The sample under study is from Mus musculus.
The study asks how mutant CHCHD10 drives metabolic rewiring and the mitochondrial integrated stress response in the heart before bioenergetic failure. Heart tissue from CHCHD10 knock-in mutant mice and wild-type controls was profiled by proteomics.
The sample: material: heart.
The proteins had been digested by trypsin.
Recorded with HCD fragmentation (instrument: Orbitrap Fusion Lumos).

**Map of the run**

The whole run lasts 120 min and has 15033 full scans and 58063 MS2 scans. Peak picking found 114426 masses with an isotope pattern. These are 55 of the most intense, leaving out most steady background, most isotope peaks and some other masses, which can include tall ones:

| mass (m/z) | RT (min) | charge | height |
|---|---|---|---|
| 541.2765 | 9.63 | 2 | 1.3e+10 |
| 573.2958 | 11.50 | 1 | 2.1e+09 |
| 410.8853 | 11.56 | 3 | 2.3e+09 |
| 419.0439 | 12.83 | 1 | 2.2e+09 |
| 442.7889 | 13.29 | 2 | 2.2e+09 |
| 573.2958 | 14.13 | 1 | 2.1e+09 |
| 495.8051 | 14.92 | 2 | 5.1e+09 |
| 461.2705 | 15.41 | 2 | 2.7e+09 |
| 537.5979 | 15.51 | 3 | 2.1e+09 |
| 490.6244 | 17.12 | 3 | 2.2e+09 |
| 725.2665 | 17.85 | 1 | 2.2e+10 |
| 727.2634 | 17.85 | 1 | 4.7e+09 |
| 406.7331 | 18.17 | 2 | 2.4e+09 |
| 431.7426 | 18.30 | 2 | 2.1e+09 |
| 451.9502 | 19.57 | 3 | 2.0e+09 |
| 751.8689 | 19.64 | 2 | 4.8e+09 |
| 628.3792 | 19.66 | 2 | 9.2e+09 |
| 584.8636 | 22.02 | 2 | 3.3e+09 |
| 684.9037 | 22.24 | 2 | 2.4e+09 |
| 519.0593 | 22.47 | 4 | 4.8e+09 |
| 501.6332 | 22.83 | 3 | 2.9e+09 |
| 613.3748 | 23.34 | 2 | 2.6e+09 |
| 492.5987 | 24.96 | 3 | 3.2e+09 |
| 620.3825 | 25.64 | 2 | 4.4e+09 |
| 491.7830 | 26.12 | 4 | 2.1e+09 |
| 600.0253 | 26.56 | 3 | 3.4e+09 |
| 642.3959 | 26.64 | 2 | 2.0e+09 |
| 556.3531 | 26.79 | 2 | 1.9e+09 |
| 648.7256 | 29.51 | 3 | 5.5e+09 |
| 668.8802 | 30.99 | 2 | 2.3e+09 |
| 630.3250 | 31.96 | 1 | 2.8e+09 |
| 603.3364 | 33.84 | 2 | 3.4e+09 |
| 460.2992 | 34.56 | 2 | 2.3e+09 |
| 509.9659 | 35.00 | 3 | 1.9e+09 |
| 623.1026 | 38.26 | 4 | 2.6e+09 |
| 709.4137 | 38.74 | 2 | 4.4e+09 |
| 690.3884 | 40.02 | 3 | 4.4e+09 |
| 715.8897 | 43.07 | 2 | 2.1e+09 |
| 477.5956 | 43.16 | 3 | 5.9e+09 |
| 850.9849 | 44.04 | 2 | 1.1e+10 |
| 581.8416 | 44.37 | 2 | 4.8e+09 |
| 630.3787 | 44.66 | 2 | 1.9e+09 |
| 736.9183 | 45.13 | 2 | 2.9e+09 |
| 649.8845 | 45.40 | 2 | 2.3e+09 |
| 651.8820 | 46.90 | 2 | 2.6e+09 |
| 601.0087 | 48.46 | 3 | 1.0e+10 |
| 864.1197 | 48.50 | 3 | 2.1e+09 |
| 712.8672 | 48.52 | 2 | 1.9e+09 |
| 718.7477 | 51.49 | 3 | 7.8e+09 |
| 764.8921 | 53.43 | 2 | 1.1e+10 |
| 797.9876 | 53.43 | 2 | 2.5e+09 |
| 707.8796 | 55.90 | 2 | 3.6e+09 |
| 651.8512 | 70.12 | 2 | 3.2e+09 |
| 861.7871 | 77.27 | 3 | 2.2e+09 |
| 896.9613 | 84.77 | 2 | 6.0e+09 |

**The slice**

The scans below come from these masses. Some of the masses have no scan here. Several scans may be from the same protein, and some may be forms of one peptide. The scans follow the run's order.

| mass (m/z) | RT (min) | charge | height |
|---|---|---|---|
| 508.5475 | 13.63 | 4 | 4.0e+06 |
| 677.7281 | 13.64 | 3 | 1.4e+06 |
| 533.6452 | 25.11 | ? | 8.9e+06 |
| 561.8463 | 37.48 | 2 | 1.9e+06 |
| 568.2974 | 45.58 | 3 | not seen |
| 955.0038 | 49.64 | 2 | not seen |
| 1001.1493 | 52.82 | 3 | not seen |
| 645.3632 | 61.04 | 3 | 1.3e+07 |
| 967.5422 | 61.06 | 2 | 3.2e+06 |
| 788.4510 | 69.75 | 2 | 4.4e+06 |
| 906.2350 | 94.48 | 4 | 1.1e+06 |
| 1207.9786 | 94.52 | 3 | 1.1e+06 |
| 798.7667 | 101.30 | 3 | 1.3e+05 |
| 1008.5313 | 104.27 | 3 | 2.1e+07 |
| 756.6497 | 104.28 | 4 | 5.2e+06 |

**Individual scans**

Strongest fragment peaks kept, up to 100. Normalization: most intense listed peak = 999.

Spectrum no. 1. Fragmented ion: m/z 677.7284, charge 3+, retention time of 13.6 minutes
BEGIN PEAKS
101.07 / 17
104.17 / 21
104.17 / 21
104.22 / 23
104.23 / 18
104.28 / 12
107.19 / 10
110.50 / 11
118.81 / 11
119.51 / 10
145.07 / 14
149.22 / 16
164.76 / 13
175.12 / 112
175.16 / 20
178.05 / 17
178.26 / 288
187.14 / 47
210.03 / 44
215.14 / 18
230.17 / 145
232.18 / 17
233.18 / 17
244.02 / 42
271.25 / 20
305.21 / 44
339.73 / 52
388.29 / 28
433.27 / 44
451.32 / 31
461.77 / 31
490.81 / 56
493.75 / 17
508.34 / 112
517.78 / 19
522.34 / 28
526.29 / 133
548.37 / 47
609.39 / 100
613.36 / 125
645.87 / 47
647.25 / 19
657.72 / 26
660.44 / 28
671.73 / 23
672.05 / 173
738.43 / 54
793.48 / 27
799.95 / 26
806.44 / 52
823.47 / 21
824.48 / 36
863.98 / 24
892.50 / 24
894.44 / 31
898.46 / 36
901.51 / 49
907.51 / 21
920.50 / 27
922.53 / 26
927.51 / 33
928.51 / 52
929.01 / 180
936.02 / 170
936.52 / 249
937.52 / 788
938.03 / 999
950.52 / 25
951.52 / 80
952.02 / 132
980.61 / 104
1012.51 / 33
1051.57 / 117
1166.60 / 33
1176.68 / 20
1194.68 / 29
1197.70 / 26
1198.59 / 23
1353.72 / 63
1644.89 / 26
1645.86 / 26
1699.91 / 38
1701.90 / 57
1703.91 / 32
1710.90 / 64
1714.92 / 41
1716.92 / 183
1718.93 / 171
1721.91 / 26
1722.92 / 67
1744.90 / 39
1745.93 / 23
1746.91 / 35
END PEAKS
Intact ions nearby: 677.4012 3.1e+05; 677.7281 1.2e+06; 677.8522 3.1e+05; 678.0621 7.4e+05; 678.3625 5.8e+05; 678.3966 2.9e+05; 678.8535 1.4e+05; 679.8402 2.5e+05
Best hit: [TMTpro]-QK[TMTpro]DEEDK[TMTpro]AR (prob. 99%)
Protein: AH receptor-interacting protein (Aip, O08915)
Fragment ions:
Imm-Q: 101.07
y1: 175.12
intact tag: 305.21
y3^2: 339.73
b1: 433.27
y5^2: 461.77
b3^2: 490.81
y6^2: 526.29
precursor-H2O^3: 671.73
precursor-NH3^3: 672.05
y4: 793.48
y8^2: 799.95
y5: 922.53
b3: 980.61
y6: 1051.57
y7: 1166.60
b6: 1353.72

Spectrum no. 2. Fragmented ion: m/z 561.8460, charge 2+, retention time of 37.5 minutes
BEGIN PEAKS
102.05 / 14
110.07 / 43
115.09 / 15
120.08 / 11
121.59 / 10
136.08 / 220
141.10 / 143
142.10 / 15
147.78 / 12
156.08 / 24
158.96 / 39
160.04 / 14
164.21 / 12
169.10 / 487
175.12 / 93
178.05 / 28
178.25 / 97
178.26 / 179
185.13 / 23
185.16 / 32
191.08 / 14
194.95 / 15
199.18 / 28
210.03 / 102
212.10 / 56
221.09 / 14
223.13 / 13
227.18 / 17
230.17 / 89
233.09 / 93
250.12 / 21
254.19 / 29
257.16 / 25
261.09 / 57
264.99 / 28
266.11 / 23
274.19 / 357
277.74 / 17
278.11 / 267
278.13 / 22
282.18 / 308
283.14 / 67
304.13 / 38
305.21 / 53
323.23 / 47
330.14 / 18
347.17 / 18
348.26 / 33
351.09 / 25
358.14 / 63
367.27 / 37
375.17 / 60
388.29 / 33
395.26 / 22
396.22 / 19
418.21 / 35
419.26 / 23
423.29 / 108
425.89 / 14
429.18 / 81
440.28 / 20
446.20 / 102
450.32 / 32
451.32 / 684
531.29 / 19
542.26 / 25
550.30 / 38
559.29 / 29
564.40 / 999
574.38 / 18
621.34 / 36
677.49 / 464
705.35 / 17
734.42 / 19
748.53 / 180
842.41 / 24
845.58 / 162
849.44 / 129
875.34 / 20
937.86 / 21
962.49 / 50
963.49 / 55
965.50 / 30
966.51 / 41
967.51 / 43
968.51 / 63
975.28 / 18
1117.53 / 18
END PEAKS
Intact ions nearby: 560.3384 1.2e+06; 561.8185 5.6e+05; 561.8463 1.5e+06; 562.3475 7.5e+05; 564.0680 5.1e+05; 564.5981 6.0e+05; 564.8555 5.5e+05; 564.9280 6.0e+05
Best hit: YNPAIIK[TMTpro] (prob. 95%)
Protein: Complement component C8 beta chain (C8b, Q8BH35)
Fragment ions:
Imm-Y: 136.08
int(PA-CO): 141.10
int(PA): 169.10
int(AI): 185.13
int(II-CO): 199.18
int(NP): 212.10
int(II): 227.18
a2: 250.12
b2-NH3: 261.09
b2: 278.11
int(PAI): 282.18
int(NPA): 283.14
intact tag: 305.21
a3: 347.17
b3-NH3: 358.14
b3: 375.17
int(PAII): 395.26
int(NPAI): 396.22
a4: 418.21
y5^2: 423.29
b4-NH3: 429.18
b4: 446.20
y1: 451.32
a5: 531.29
b5-NH3: 542.26
b5: 559.29
y2: 564.40
y3: 677.49
y4: 748.53
y5: 845.58

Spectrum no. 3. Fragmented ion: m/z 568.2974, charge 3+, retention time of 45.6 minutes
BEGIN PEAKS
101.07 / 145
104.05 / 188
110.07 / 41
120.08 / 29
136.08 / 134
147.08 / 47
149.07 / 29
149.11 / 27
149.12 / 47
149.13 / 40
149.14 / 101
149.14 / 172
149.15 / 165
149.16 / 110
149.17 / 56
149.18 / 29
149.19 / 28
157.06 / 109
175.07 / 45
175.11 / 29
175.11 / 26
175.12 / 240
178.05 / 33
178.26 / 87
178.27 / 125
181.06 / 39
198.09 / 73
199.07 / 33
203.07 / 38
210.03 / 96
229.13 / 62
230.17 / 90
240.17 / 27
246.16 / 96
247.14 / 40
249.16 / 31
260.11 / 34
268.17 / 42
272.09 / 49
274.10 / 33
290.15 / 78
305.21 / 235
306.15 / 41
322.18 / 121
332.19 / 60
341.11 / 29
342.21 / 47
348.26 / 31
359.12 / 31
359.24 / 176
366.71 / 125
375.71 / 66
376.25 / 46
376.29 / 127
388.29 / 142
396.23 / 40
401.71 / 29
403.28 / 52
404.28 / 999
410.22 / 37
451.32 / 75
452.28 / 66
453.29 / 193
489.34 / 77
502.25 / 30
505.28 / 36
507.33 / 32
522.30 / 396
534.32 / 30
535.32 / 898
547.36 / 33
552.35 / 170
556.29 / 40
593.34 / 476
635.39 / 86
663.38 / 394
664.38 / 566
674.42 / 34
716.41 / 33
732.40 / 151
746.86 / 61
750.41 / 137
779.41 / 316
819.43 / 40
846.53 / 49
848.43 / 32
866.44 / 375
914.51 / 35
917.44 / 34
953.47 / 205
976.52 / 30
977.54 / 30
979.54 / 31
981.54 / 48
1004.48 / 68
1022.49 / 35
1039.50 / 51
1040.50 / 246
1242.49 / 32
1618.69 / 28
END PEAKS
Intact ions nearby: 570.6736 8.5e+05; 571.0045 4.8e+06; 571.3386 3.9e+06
Best hit: [TMTpro]-VMQSSSDAAYLAR (prob. 99%)
Protein: 3-ketoacyl-CoA thiolase, mitochondrial (Acaa2, Q8BWT1)
Fragment ions:
Imm-Q: 101.07
Imm-M: 104.05
Imm-Y: 136.08
int(SS-CO): 147.08
int(SS-H2O): 157.06
int(SS): 175.07
y1: 175.12
int(SD): 203.07
y2-NH3: 229.13
y2: 246.16
int(MQ): 260.11
int(SDA): 274.10
intact tag: 305.21
int(AAY): 306.15
y3-NH3: 342.21
y3: 359.24
a1: 376.29
b1: 404.28
y4-NH3: 505.28
a2: 507.33
y4: 522.30
b2: 535.32
y5: 593.34
a3: 635.39
b3: 663.38
y6: 664.38
b4-H2O: 732.40
b4: 750.41
y7: 779.41
b5-H2O: 819.43
y8-H2O: 848.43
y8: 866.44
y9: 953.47
b7-NH3: 1022.49
b7: 1039.50
y10: 1040.50

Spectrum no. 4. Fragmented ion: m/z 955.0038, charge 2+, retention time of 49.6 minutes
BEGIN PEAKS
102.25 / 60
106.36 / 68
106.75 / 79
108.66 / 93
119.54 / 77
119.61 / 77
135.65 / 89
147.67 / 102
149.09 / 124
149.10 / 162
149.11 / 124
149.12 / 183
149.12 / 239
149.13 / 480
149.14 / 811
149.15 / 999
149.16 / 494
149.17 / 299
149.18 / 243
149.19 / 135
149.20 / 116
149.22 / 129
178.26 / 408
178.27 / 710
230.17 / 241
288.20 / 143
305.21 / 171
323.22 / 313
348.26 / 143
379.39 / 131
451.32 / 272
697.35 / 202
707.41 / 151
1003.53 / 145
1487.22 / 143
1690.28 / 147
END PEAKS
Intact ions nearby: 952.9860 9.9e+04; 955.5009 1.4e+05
Best hit: none found

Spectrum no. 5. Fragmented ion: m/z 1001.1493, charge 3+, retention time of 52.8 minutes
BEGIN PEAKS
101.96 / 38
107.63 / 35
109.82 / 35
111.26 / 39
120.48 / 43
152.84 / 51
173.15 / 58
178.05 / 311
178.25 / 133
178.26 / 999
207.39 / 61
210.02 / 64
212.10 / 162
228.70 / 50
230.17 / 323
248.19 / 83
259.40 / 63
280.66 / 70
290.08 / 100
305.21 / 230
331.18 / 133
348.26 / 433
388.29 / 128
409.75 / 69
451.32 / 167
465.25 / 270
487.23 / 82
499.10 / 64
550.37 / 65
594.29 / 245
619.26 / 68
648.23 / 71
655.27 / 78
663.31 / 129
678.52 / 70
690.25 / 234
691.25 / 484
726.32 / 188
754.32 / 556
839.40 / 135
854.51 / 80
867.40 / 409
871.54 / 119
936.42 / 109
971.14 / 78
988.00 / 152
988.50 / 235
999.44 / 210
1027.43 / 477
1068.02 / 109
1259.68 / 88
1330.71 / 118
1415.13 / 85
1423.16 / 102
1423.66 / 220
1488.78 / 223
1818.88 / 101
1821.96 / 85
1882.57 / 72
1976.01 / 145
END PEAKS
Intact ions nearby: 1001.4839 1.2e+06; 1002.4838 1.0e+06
Best hit: [TMTpro]-C[Carbamidomethyl]EC[Carbamidomethyl]IC[Carbamidomethyl]PGGFQGTAC[Carbamidomethyl]EVTYRK[TMTpro] (prob. 99%)
Protein: Complement component C8 beta chain (C8b, Q8BH35)
Fragment ions:
int(PGG): 212.10
intact tag: 305.21
y1: 451.32
b1: 465.25
int(PGGFQ): 487.23
b2: 594.29
a3: 726.32
b3: 754.32
a4: 839.40
y4-NH3: 854.51
b4: 867.40
y4: 871.54
y15^2: 988.00
y15^2+i: 988.50
a5: 999.44
b5: 1027.43
y16^2: 1068.02
y7: 1259.68
y8: 1330.71
y10: 1488.78

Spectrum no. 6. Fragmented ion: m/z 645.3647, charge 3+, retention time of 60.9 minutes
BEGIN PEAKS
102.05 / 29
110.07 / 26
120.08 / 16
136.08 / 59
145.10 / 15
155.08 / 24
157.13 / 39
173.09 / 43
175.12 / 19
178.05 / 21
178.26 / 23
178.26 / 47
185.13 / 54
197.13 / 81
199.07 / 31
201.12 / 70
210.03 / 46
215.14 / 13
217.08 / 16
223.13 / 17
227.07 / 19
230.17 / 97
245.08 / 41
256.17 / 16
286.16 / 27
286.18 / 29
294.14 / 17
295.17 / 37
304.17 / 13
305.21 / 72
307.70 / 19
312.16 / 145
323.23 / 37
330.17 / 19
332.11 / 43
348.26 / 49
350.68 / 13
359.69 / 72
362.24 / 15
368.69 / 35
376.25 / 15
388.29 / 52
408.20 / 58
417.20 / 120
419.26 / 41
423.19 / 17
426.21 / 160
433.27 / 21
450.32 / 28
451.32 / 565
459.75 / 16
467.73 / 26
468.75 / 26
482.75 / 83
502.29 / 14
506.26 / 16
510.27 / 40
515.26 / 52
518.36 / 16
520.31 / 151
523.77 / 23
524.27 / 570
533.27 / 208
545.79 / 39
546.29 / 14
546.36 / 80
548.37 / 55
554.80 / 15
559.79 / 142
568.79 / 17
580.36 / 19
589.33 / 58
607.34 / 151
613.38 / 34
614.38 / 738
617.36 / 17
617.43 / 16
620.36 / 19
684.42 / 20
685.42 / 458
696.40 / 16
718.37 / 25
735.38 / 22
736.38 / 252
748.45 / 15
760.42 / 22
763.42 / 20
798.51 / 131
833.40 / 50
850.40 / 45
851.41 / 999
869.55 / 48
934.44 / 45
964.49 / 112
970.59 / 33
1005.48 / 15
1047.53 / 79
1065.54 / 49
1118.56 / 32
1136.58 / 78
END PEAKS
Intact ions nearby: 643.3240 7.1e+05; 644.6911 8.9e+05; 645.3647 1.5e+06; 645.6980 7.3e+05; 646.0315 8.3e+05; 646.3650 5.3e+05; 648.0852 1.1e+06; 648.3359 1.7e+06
Best hit: [TMTpro]-GGTSEDITALAYK[TMTpro] (prob. 99%)
Protein: Complement component C8 beta chain (C8b, Q8BH35)
Fragment ions:
Imm-E: 102.05
Imm-Y: 136.08
int(TA-CO): 145.10
int(TA-H2O): 155.08
int(AL-CO): 157.13
int(TA): 173.09
int(AL): 185.13
int(IT-H2O): 197.13
int(SE-H2O): 199.07
int(IT): 215.14
int(SE): 217.08
int(ED-H2O): 227.07
int(ED): 245.08
int(ALA): 256.17
int(ITA): 286.18
intact tag: 305.21
y2^2: 307.70
int(DIT-H2O): 312.16
int(DIT): 330.17
int(SED): 332.11
b1: 362.24
b2: 419.26
y1: 451.32
b3-H2O: 502.29
b3: 520.31
b4-H2O: 589.33
b4: 607.34
y2: 614.38
y3: 685.42
b5-H2O: 718.37
b5: 736.38
y4: 798.51
b6-H2O: 833.40
b6: 851.41
y5: 869.55
b7: 964.49
y6: 970.59
b8-H2O: 1047.53
b8: 1065.54
b9-H2O: 1118.56
b9: 1136.58

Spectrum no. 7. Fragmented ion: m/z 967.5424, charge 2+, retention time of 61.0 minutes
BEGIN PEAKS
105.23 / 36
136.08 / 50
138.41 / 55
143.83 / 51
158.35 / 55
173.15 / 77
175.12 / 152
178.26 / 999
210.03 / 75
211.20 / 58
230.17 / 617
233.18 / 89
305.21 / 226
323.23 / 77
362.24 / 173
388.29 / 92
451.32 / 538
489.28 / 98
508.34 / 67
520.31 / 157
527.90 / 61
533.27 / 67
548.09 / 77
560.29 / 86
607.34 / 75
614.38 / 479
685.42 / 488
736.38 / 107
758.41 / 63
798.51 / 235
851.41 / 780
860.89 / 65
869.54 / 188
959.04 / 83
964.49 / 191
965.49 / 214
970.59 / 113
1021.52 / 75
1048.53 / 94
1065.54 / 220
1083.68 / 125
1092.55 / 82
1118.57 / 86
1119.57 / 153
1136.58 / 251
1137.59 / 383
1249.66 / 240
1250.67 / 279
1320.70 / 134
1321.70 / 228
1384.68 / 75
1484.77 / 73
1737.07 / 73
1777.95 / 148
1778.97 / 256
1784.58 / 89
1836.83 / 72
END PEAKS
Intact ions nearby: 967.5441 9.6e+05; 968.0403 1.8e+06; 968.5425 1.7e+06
The same neutral mass as scan 6, at another charge and at about the same time. Recurring here: scan 6's b8, b9, y1, y2, y3, y4, y5 and y6.
Best hit: [TMTpro]-GGTSEDITALAYK[TMTpro] (prob. 99%)
Protein: Complement component C8 beta chain (C8b, Q8BH35)
Fragment ions:
Imm-Y: 136.08
intact tag: 305.21
b1: 362.24
y1: 451.32
b3: 520.31
b4: 607.34
y2: 614.38
y3: 685.42
b5: 736.38
y11^2: 758.41
y4: 798.51
b6: 851.41
y5: 869.54
b7: 964.49
b7+i: 965.49
y6: 970.59
b8: 1065.54
y7: 1083.68
b9-H2O: 1118.57
b9: 1136.58
b10: 1249.66
b10+i: 1250.67
b11: 1320.70

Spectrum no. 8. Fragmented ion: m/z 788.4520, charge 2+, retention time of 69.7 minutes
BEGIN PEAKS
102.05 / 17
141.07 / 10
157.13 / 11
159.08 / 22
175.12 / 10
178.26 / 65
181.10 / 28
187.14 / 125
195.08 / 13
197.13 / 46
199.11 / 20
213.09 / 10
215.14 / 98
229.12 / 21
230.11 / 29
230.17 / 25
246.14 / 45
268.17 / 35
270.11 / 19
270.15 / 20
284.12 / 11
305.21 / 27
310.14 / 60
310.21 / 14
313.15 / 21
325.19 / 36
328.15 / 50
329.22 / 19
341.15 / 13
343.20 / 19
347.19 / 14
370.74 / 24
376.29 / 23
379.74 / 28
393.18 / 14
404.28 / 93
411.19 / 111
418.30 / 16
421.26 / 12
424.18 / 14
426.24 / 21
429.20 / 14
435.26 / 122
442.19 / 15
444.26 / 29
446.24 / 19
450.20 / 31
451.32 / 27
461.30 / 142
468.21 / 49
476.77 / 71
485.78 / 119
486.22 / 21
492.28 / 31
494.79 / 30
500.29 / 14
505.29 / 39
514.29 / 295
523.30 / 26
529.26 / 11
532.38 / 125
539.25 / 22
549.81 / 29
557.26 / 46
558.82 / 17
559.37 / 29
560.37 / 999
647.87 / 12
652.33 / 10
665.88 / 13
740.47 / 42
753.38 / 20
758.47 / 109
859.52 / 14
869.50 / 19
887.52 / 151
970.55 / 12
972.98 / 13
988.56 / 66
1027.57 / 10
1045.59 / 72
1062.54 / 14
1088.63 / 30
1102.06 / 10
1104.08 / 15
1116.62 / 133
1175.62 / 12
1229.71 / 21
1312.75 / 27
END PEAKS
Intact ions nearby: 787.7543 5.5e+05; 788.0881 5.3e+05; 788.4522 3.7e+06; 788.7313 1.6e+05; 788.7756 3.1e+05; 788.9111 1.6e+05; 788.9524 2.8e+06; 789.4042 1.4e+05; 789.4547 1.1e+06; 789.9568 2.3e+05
Best hit: [TMTpro]-VGVPTETGALTLN (prob. 99%)
Protein: 3-ketoacyl-CoA thiolase, mitochondrial (Acaa2, Q8BWT1)
Fragment ions:
Imm-E: 102.05
int(TG-H2O): 141.07
int(TG): 159.08
int(PT-H2O): 181.10
int(LT-CO): 187.14
int(VP): 197.13
int(PT): 199.11
int(LT): 215.14
y2-NH3: 229.12
int(TGA): 230.11
y2: 246.14
intact tag: 305.21
int(PTE-H2O): 310.14
int(PTE): 328.15
int(TGAL): 343.20
y3: 347.19
a1: 376.29
b1: 404.28
int(PTET): 429.20
b2: 461.30
int(PTETG): 486.22
y5-NH3: 514.29
a3: 532.38
int(PTETGA): 557.26
b3: 560.37
b5-H2O: 740.47
b5: 758.47
a6: 859.52
b6-H2O: 869.50
b6: 887.52
b7-H2O: 970.55
b7: 988.56
b8-H2O: 1027.57
b8: 1045.59
a9: 1088.63
b9: 1116.62
b10: 1229.71
b11-H2O: 1312.75

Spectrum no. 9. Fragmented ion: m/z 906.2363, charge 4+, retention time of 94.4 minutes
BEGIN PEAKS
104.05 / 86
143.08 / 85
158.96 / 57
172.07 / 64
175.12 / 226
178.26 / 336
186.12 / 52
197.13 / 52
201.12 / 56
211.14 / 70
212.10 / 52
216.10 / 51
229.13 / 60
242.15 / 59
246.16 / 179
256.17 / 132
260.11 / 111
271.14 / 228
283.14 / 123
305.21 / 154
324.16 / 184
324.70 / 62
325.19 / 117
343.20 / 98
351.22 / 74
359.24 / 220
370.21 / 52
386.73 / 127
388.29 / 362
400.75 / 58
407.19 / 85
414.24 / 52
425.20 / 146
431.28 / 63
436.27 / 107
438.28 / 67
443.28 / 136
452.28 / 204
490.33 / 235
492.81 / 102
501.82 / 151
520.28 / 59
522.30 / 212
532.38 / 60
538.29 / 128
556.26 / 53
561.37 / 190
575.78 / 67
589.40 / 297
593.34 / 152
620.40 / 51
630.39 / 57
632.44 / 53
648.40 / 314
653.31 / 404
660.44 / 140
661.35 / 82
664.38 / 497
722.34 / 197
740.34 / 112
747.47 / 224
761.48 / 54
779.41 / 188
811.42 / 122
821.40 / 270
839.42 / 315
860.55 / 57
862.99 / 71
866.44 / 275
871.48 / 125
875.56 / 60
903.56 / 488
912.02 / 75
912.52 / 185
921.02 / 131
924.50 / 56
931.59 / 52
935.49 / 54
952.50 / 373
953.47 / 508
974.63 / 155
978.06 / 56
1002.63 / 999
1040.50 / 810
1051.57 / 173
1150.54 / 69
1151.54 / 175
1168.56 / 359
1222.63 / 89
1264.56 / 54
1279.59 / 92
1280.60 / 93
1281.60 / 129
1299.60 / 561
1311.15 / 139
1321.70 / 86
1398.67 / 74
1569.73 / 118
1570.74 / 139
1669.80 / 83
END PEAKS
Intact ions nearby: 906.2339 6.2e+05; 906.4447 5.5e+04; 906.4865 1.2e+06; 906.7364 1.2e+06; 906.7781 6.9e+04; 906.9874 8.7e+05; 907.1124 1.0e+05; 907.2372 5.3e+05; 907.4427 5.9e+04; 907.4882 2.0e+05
Compared with scan 3, the neutral mass is about 1919.05 Da heavier. Shared peaks include that scan's y3, y4, y5, y6, y7, y8, y9 and y10.
Best hit: AALSAGK[TMTpro]VPPETIDSVIVGNVMQSSSDAAYLAR (prob. 99%)
Protein: 3-ketoacyl-CoA thiolase, mitochondrial (Acaa2, Q8BWT1)
Fragment ions:
Imm-M: 104.05
b2: 143.08
int(GN): 172.07
y1: 175.12
int(VP): 197.13
int(LS): 201.12
int(QS): 216.10
y2-NH3: 229.13
y2: 246.16
b3: 256.17
int(MQ): 260.11
int(VGN): 271.14
intact tag: 305.21
int(PPE): 324.16
b4-H2O: 325.19
b4: 343.20
y3: 359.24
int(VGNV): 370.21
b5: 414.24
int(PPET): 425.20
b7-H2O^2: 443.28
b7^2: 452.28
int(GK[TMTpro]): 490.33
b8-H2O^2: 492.81
b8^2: 501.82
y4: 522.30
int(K[TMTpro]V): 532.38
int(PPETI): 538.29
int(PETID): 556.26
int(AGK[TMTpro]): 561.37
y11-H2O^2: 575.78
int(GK[TMTpro]V): 589.40
y5: 593.34
int(SAGK[TMTpro]): 648.40
int(PPETID): 653.31
int(AGK[TMTpro]V): 660.44
y6: 664.38
y7: 779.41
y8: 866.44
b15^2: 871.48
a7: 875.56
b7: 903.56
b16-H2O^2: 912.02
b16^2: 921.02
y9: 953.47
a8: 974.63
b8: 1002.63
y10: 1040.50
y11-H2O: 1150.54
y11-NH3: 1151.54
y11: 1168.56
y12: 1299.60
y13: 1398.67
y15: 1569.73
y15+i: 1570.74

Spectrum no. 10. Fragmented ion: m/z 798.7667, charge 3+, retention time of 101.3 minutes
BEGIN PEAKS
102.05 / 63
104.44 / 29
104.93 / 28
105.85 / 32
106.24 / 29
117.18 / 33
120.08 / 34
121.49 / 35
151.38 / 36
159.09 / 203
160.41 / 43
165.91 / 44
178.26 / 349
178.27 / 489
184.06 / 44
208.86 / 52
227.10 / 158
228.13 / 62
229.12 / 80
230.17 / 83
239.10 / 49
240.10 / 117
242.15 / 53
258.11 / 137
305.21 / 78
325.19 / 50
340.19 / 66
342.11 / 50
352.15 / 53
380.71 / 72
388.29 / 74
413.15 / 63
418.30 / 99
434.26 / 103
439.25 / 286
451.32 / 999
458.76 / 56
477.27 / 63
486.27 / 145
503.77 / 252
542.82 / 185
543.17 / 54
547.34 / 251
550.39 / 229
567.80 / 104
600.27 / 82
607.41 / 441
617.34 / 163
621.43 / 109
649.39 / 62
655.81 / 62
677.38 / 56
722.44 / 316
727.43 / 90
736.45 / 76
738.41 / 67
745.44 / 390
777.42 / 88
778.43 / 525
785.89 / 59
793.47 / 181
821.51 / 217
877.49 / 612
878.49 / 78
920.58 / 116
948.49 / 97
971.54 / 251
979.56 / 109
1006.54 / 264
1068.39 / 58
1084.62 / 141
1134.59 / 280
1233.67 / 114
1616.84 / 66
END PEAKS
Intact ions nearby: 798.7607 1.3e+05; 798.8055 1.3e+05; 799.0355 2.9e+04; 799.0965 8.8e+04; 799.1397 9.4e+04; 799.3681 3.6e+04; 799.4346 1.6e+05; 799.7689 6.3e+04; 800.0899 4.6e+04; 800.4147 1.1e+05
Best hit: [TMTpro]-ELPTPELMEAWGDAVK[TMTpro] (prob. 99%)
Protein: Complement component C8 beta chain (C8b, Q8BH35)
Fragment ions:
Imm-E: 102.05
Imm-W: 159.09
intact tag: 305.21
int(PEL): 340.19
b1: 434.26
y1: 451.32
b2: 547.34
y2: 550.39
int(PELME): 600.27
y3: 621.43
b4-H2O: 727.43
y4: 736.45
b4: 745.44
y5: 793.47
b6: 971.54
y6: 979.56
b7: 1084.62

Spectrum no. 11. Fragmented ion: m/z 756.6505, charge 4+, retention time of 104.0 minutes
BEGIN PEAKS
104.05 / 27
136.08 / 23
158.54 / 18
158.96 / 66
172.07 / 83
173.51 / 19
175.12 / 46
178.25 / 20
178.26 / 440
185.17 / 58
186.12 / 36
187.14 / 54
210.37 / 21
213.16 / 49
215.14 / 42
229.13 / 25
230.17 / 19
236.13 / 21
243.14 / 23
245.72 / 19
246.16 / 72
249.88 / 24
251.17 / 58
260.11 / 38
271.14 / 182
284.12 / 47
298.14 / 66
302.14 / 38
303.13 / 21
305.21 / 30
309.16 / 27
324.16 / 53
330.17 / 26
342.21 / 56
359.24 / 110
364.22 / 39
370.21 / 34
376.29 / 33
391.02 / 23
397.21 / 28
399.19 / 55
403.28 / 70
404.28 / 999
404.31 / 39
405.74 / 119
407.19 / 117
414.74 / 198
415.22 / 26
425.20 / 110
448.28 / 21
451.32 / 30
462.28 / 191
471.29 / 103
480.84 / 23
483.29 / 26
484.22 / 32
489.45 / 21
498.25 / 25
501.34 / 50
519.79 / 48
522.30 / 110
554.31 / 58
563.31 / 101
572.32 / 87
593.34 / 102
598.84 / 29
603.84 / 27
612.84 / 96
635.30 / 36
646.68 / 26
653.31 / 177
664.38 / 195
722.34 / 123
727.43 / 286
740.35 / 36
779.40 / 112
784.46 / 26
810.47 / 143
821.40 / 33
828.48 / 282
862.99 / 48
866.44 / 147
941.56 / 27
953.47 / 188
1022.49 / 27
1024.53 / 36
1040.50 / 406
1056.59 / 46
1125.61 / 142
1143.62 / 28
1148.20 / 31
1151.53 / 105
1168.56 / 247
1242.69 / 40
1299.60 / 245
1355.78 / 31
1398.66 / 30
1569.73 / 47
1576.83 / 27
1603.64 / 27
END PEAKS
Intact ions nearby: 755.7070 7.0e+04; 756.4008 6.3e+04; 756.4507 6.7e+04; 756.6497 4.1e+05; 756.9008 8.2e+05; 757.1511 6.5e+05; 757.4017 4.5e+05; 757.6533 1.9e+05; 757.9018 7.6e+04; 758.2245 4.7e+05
Against scan 9, this peptide measures about 598.34 Da lighter. Recurring here: that scan's y7, y8, y9, y10, y11, y12, y13 and y15. Shifted by that mass: scan 9's b8 to 404.28 (b1 here).
Best hit: [TMTpro]-VPPETIDSVIVGNVMQSSSDAAYLAR (prob. 99%)
Protein: 3-ketoacyl-CoA thiolase, mitochondrial (Acaa2, Q8BWT1)
Fragment ions:
Imm-M: 104.05
Imm-Y: 136.08
int(GN): 172.07
y1: 175.12
int(VI-CO): 185.17
int(TI-CO): 187.14
int(VI): 213.16
int(TI): 215.14
y2-NH3: 229.13
y2: 246.16
int(MQ): 260.11
int(VGN): 271.14
int(DSV-H2O): 284.12
int(DSV): 302.14
intact tag: 305.21
int(PPE): 324.16
int(TID): 330.17
y3-NH3: 342.21
y3: 359.24
int(VGNV): 370.21
a1: 376.29
b1: 404.28
int(IDSV): 415.22
y8-NH3^2: 425.20
b2: 501.34
y4: 522.30
y5: 593.34
int(PPETID): 653.31
y6: 664.38
b4: 727.43
y7: 779.40
b5-H2O: 810.47
b5: 828.48
y8: 866.44
b6: 941.56
y9: 953.47
y10-H2O: 1022.49
y10: 1040.50
b7: 1056.59
b8-H2O: 1125.61
b8: 1143.62
y11-NH3: 1151.53
y11: 1168.56
b9: 1242.69
y12: 1299.60
b10: 1355.78
y13: 1398.66
y15: 1569.73

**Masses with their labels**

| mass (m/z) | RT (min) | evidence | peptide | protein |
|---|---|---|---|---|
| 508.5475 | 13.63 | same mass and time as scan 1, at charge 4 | [TMTpro]-QK[TMTpro]DEEDK[TMTpro]AR | Aip |
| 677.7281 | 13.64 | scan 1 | [TMTpro]-QK[TMTpro]DEEDK[TMTpro]AR | Aip |
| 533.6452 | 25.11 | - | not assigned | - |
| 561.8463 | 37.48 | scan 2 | YNPAIIK[TMTpro] | C8b |
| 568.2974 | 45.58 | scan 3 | [TMTpro]-VMQSSSDAAYLAR | Acaa2 |
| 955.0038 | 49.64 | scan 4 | not assigned | - |
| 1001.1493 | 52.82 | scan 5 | [TMTpro]-C[Carbamidomethyl]EC[Carbamidomethyl]IC[Carbamidomethyl]PGGFQGTAC[Carbamidomethyl]EVTYRK[TMTpro] | C8b |
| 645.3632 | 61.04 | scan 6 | [TMTpro]-GGTSEDITALAYK[TMTpro] | C8b |
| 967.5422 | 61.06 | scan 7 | [TMTpro]-GGTSEDITALAYK[TMTpro] | C8b |
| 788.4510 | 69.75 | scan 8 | [TMTpro]-VGVPTETGALTLN | Acaa2 |
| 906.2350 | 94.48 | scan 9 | AALSAGK[TMTpro]VPPETIDSVIVGNVMQSSSDAAYLAR | Acaa2 |
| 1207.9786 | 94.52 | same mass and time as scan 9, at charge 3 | AALSAGK[TMTpro]VPPETIDSVIVGNVMQSSSDAAYLAR | Acaa2 |
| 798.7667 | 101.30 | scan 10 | [TMTpro]-ELPTPELMEAWGDAVK[TMTpro] | C8b |
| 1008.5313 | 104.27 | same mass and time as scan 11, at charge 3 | [TMTpro]-VPPETIDSVIVGNVMQSSSDAAYLAR | Acaa2 |
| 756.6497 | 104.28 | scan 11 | [TMTpro]-VPPETIDSVIVGNVMQSSSDAAYLAR | Acaa2 |

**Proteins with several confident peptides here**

- Scans 2, 5, 6, 7 and 10: 4 peptides of Complement component C8 beta chain (C8b, Q8BH35). These scans cover residues 428-463 and 520-539 of its 589 residues.
- Scans 3, 8, 9 and 11: 4 peptides of 3-ketoacyl-CoA thiolase, mitochondrial (Acaa2, Q8BWT1). These scans cover residues 39-71 and 77-89 of its 397 residues.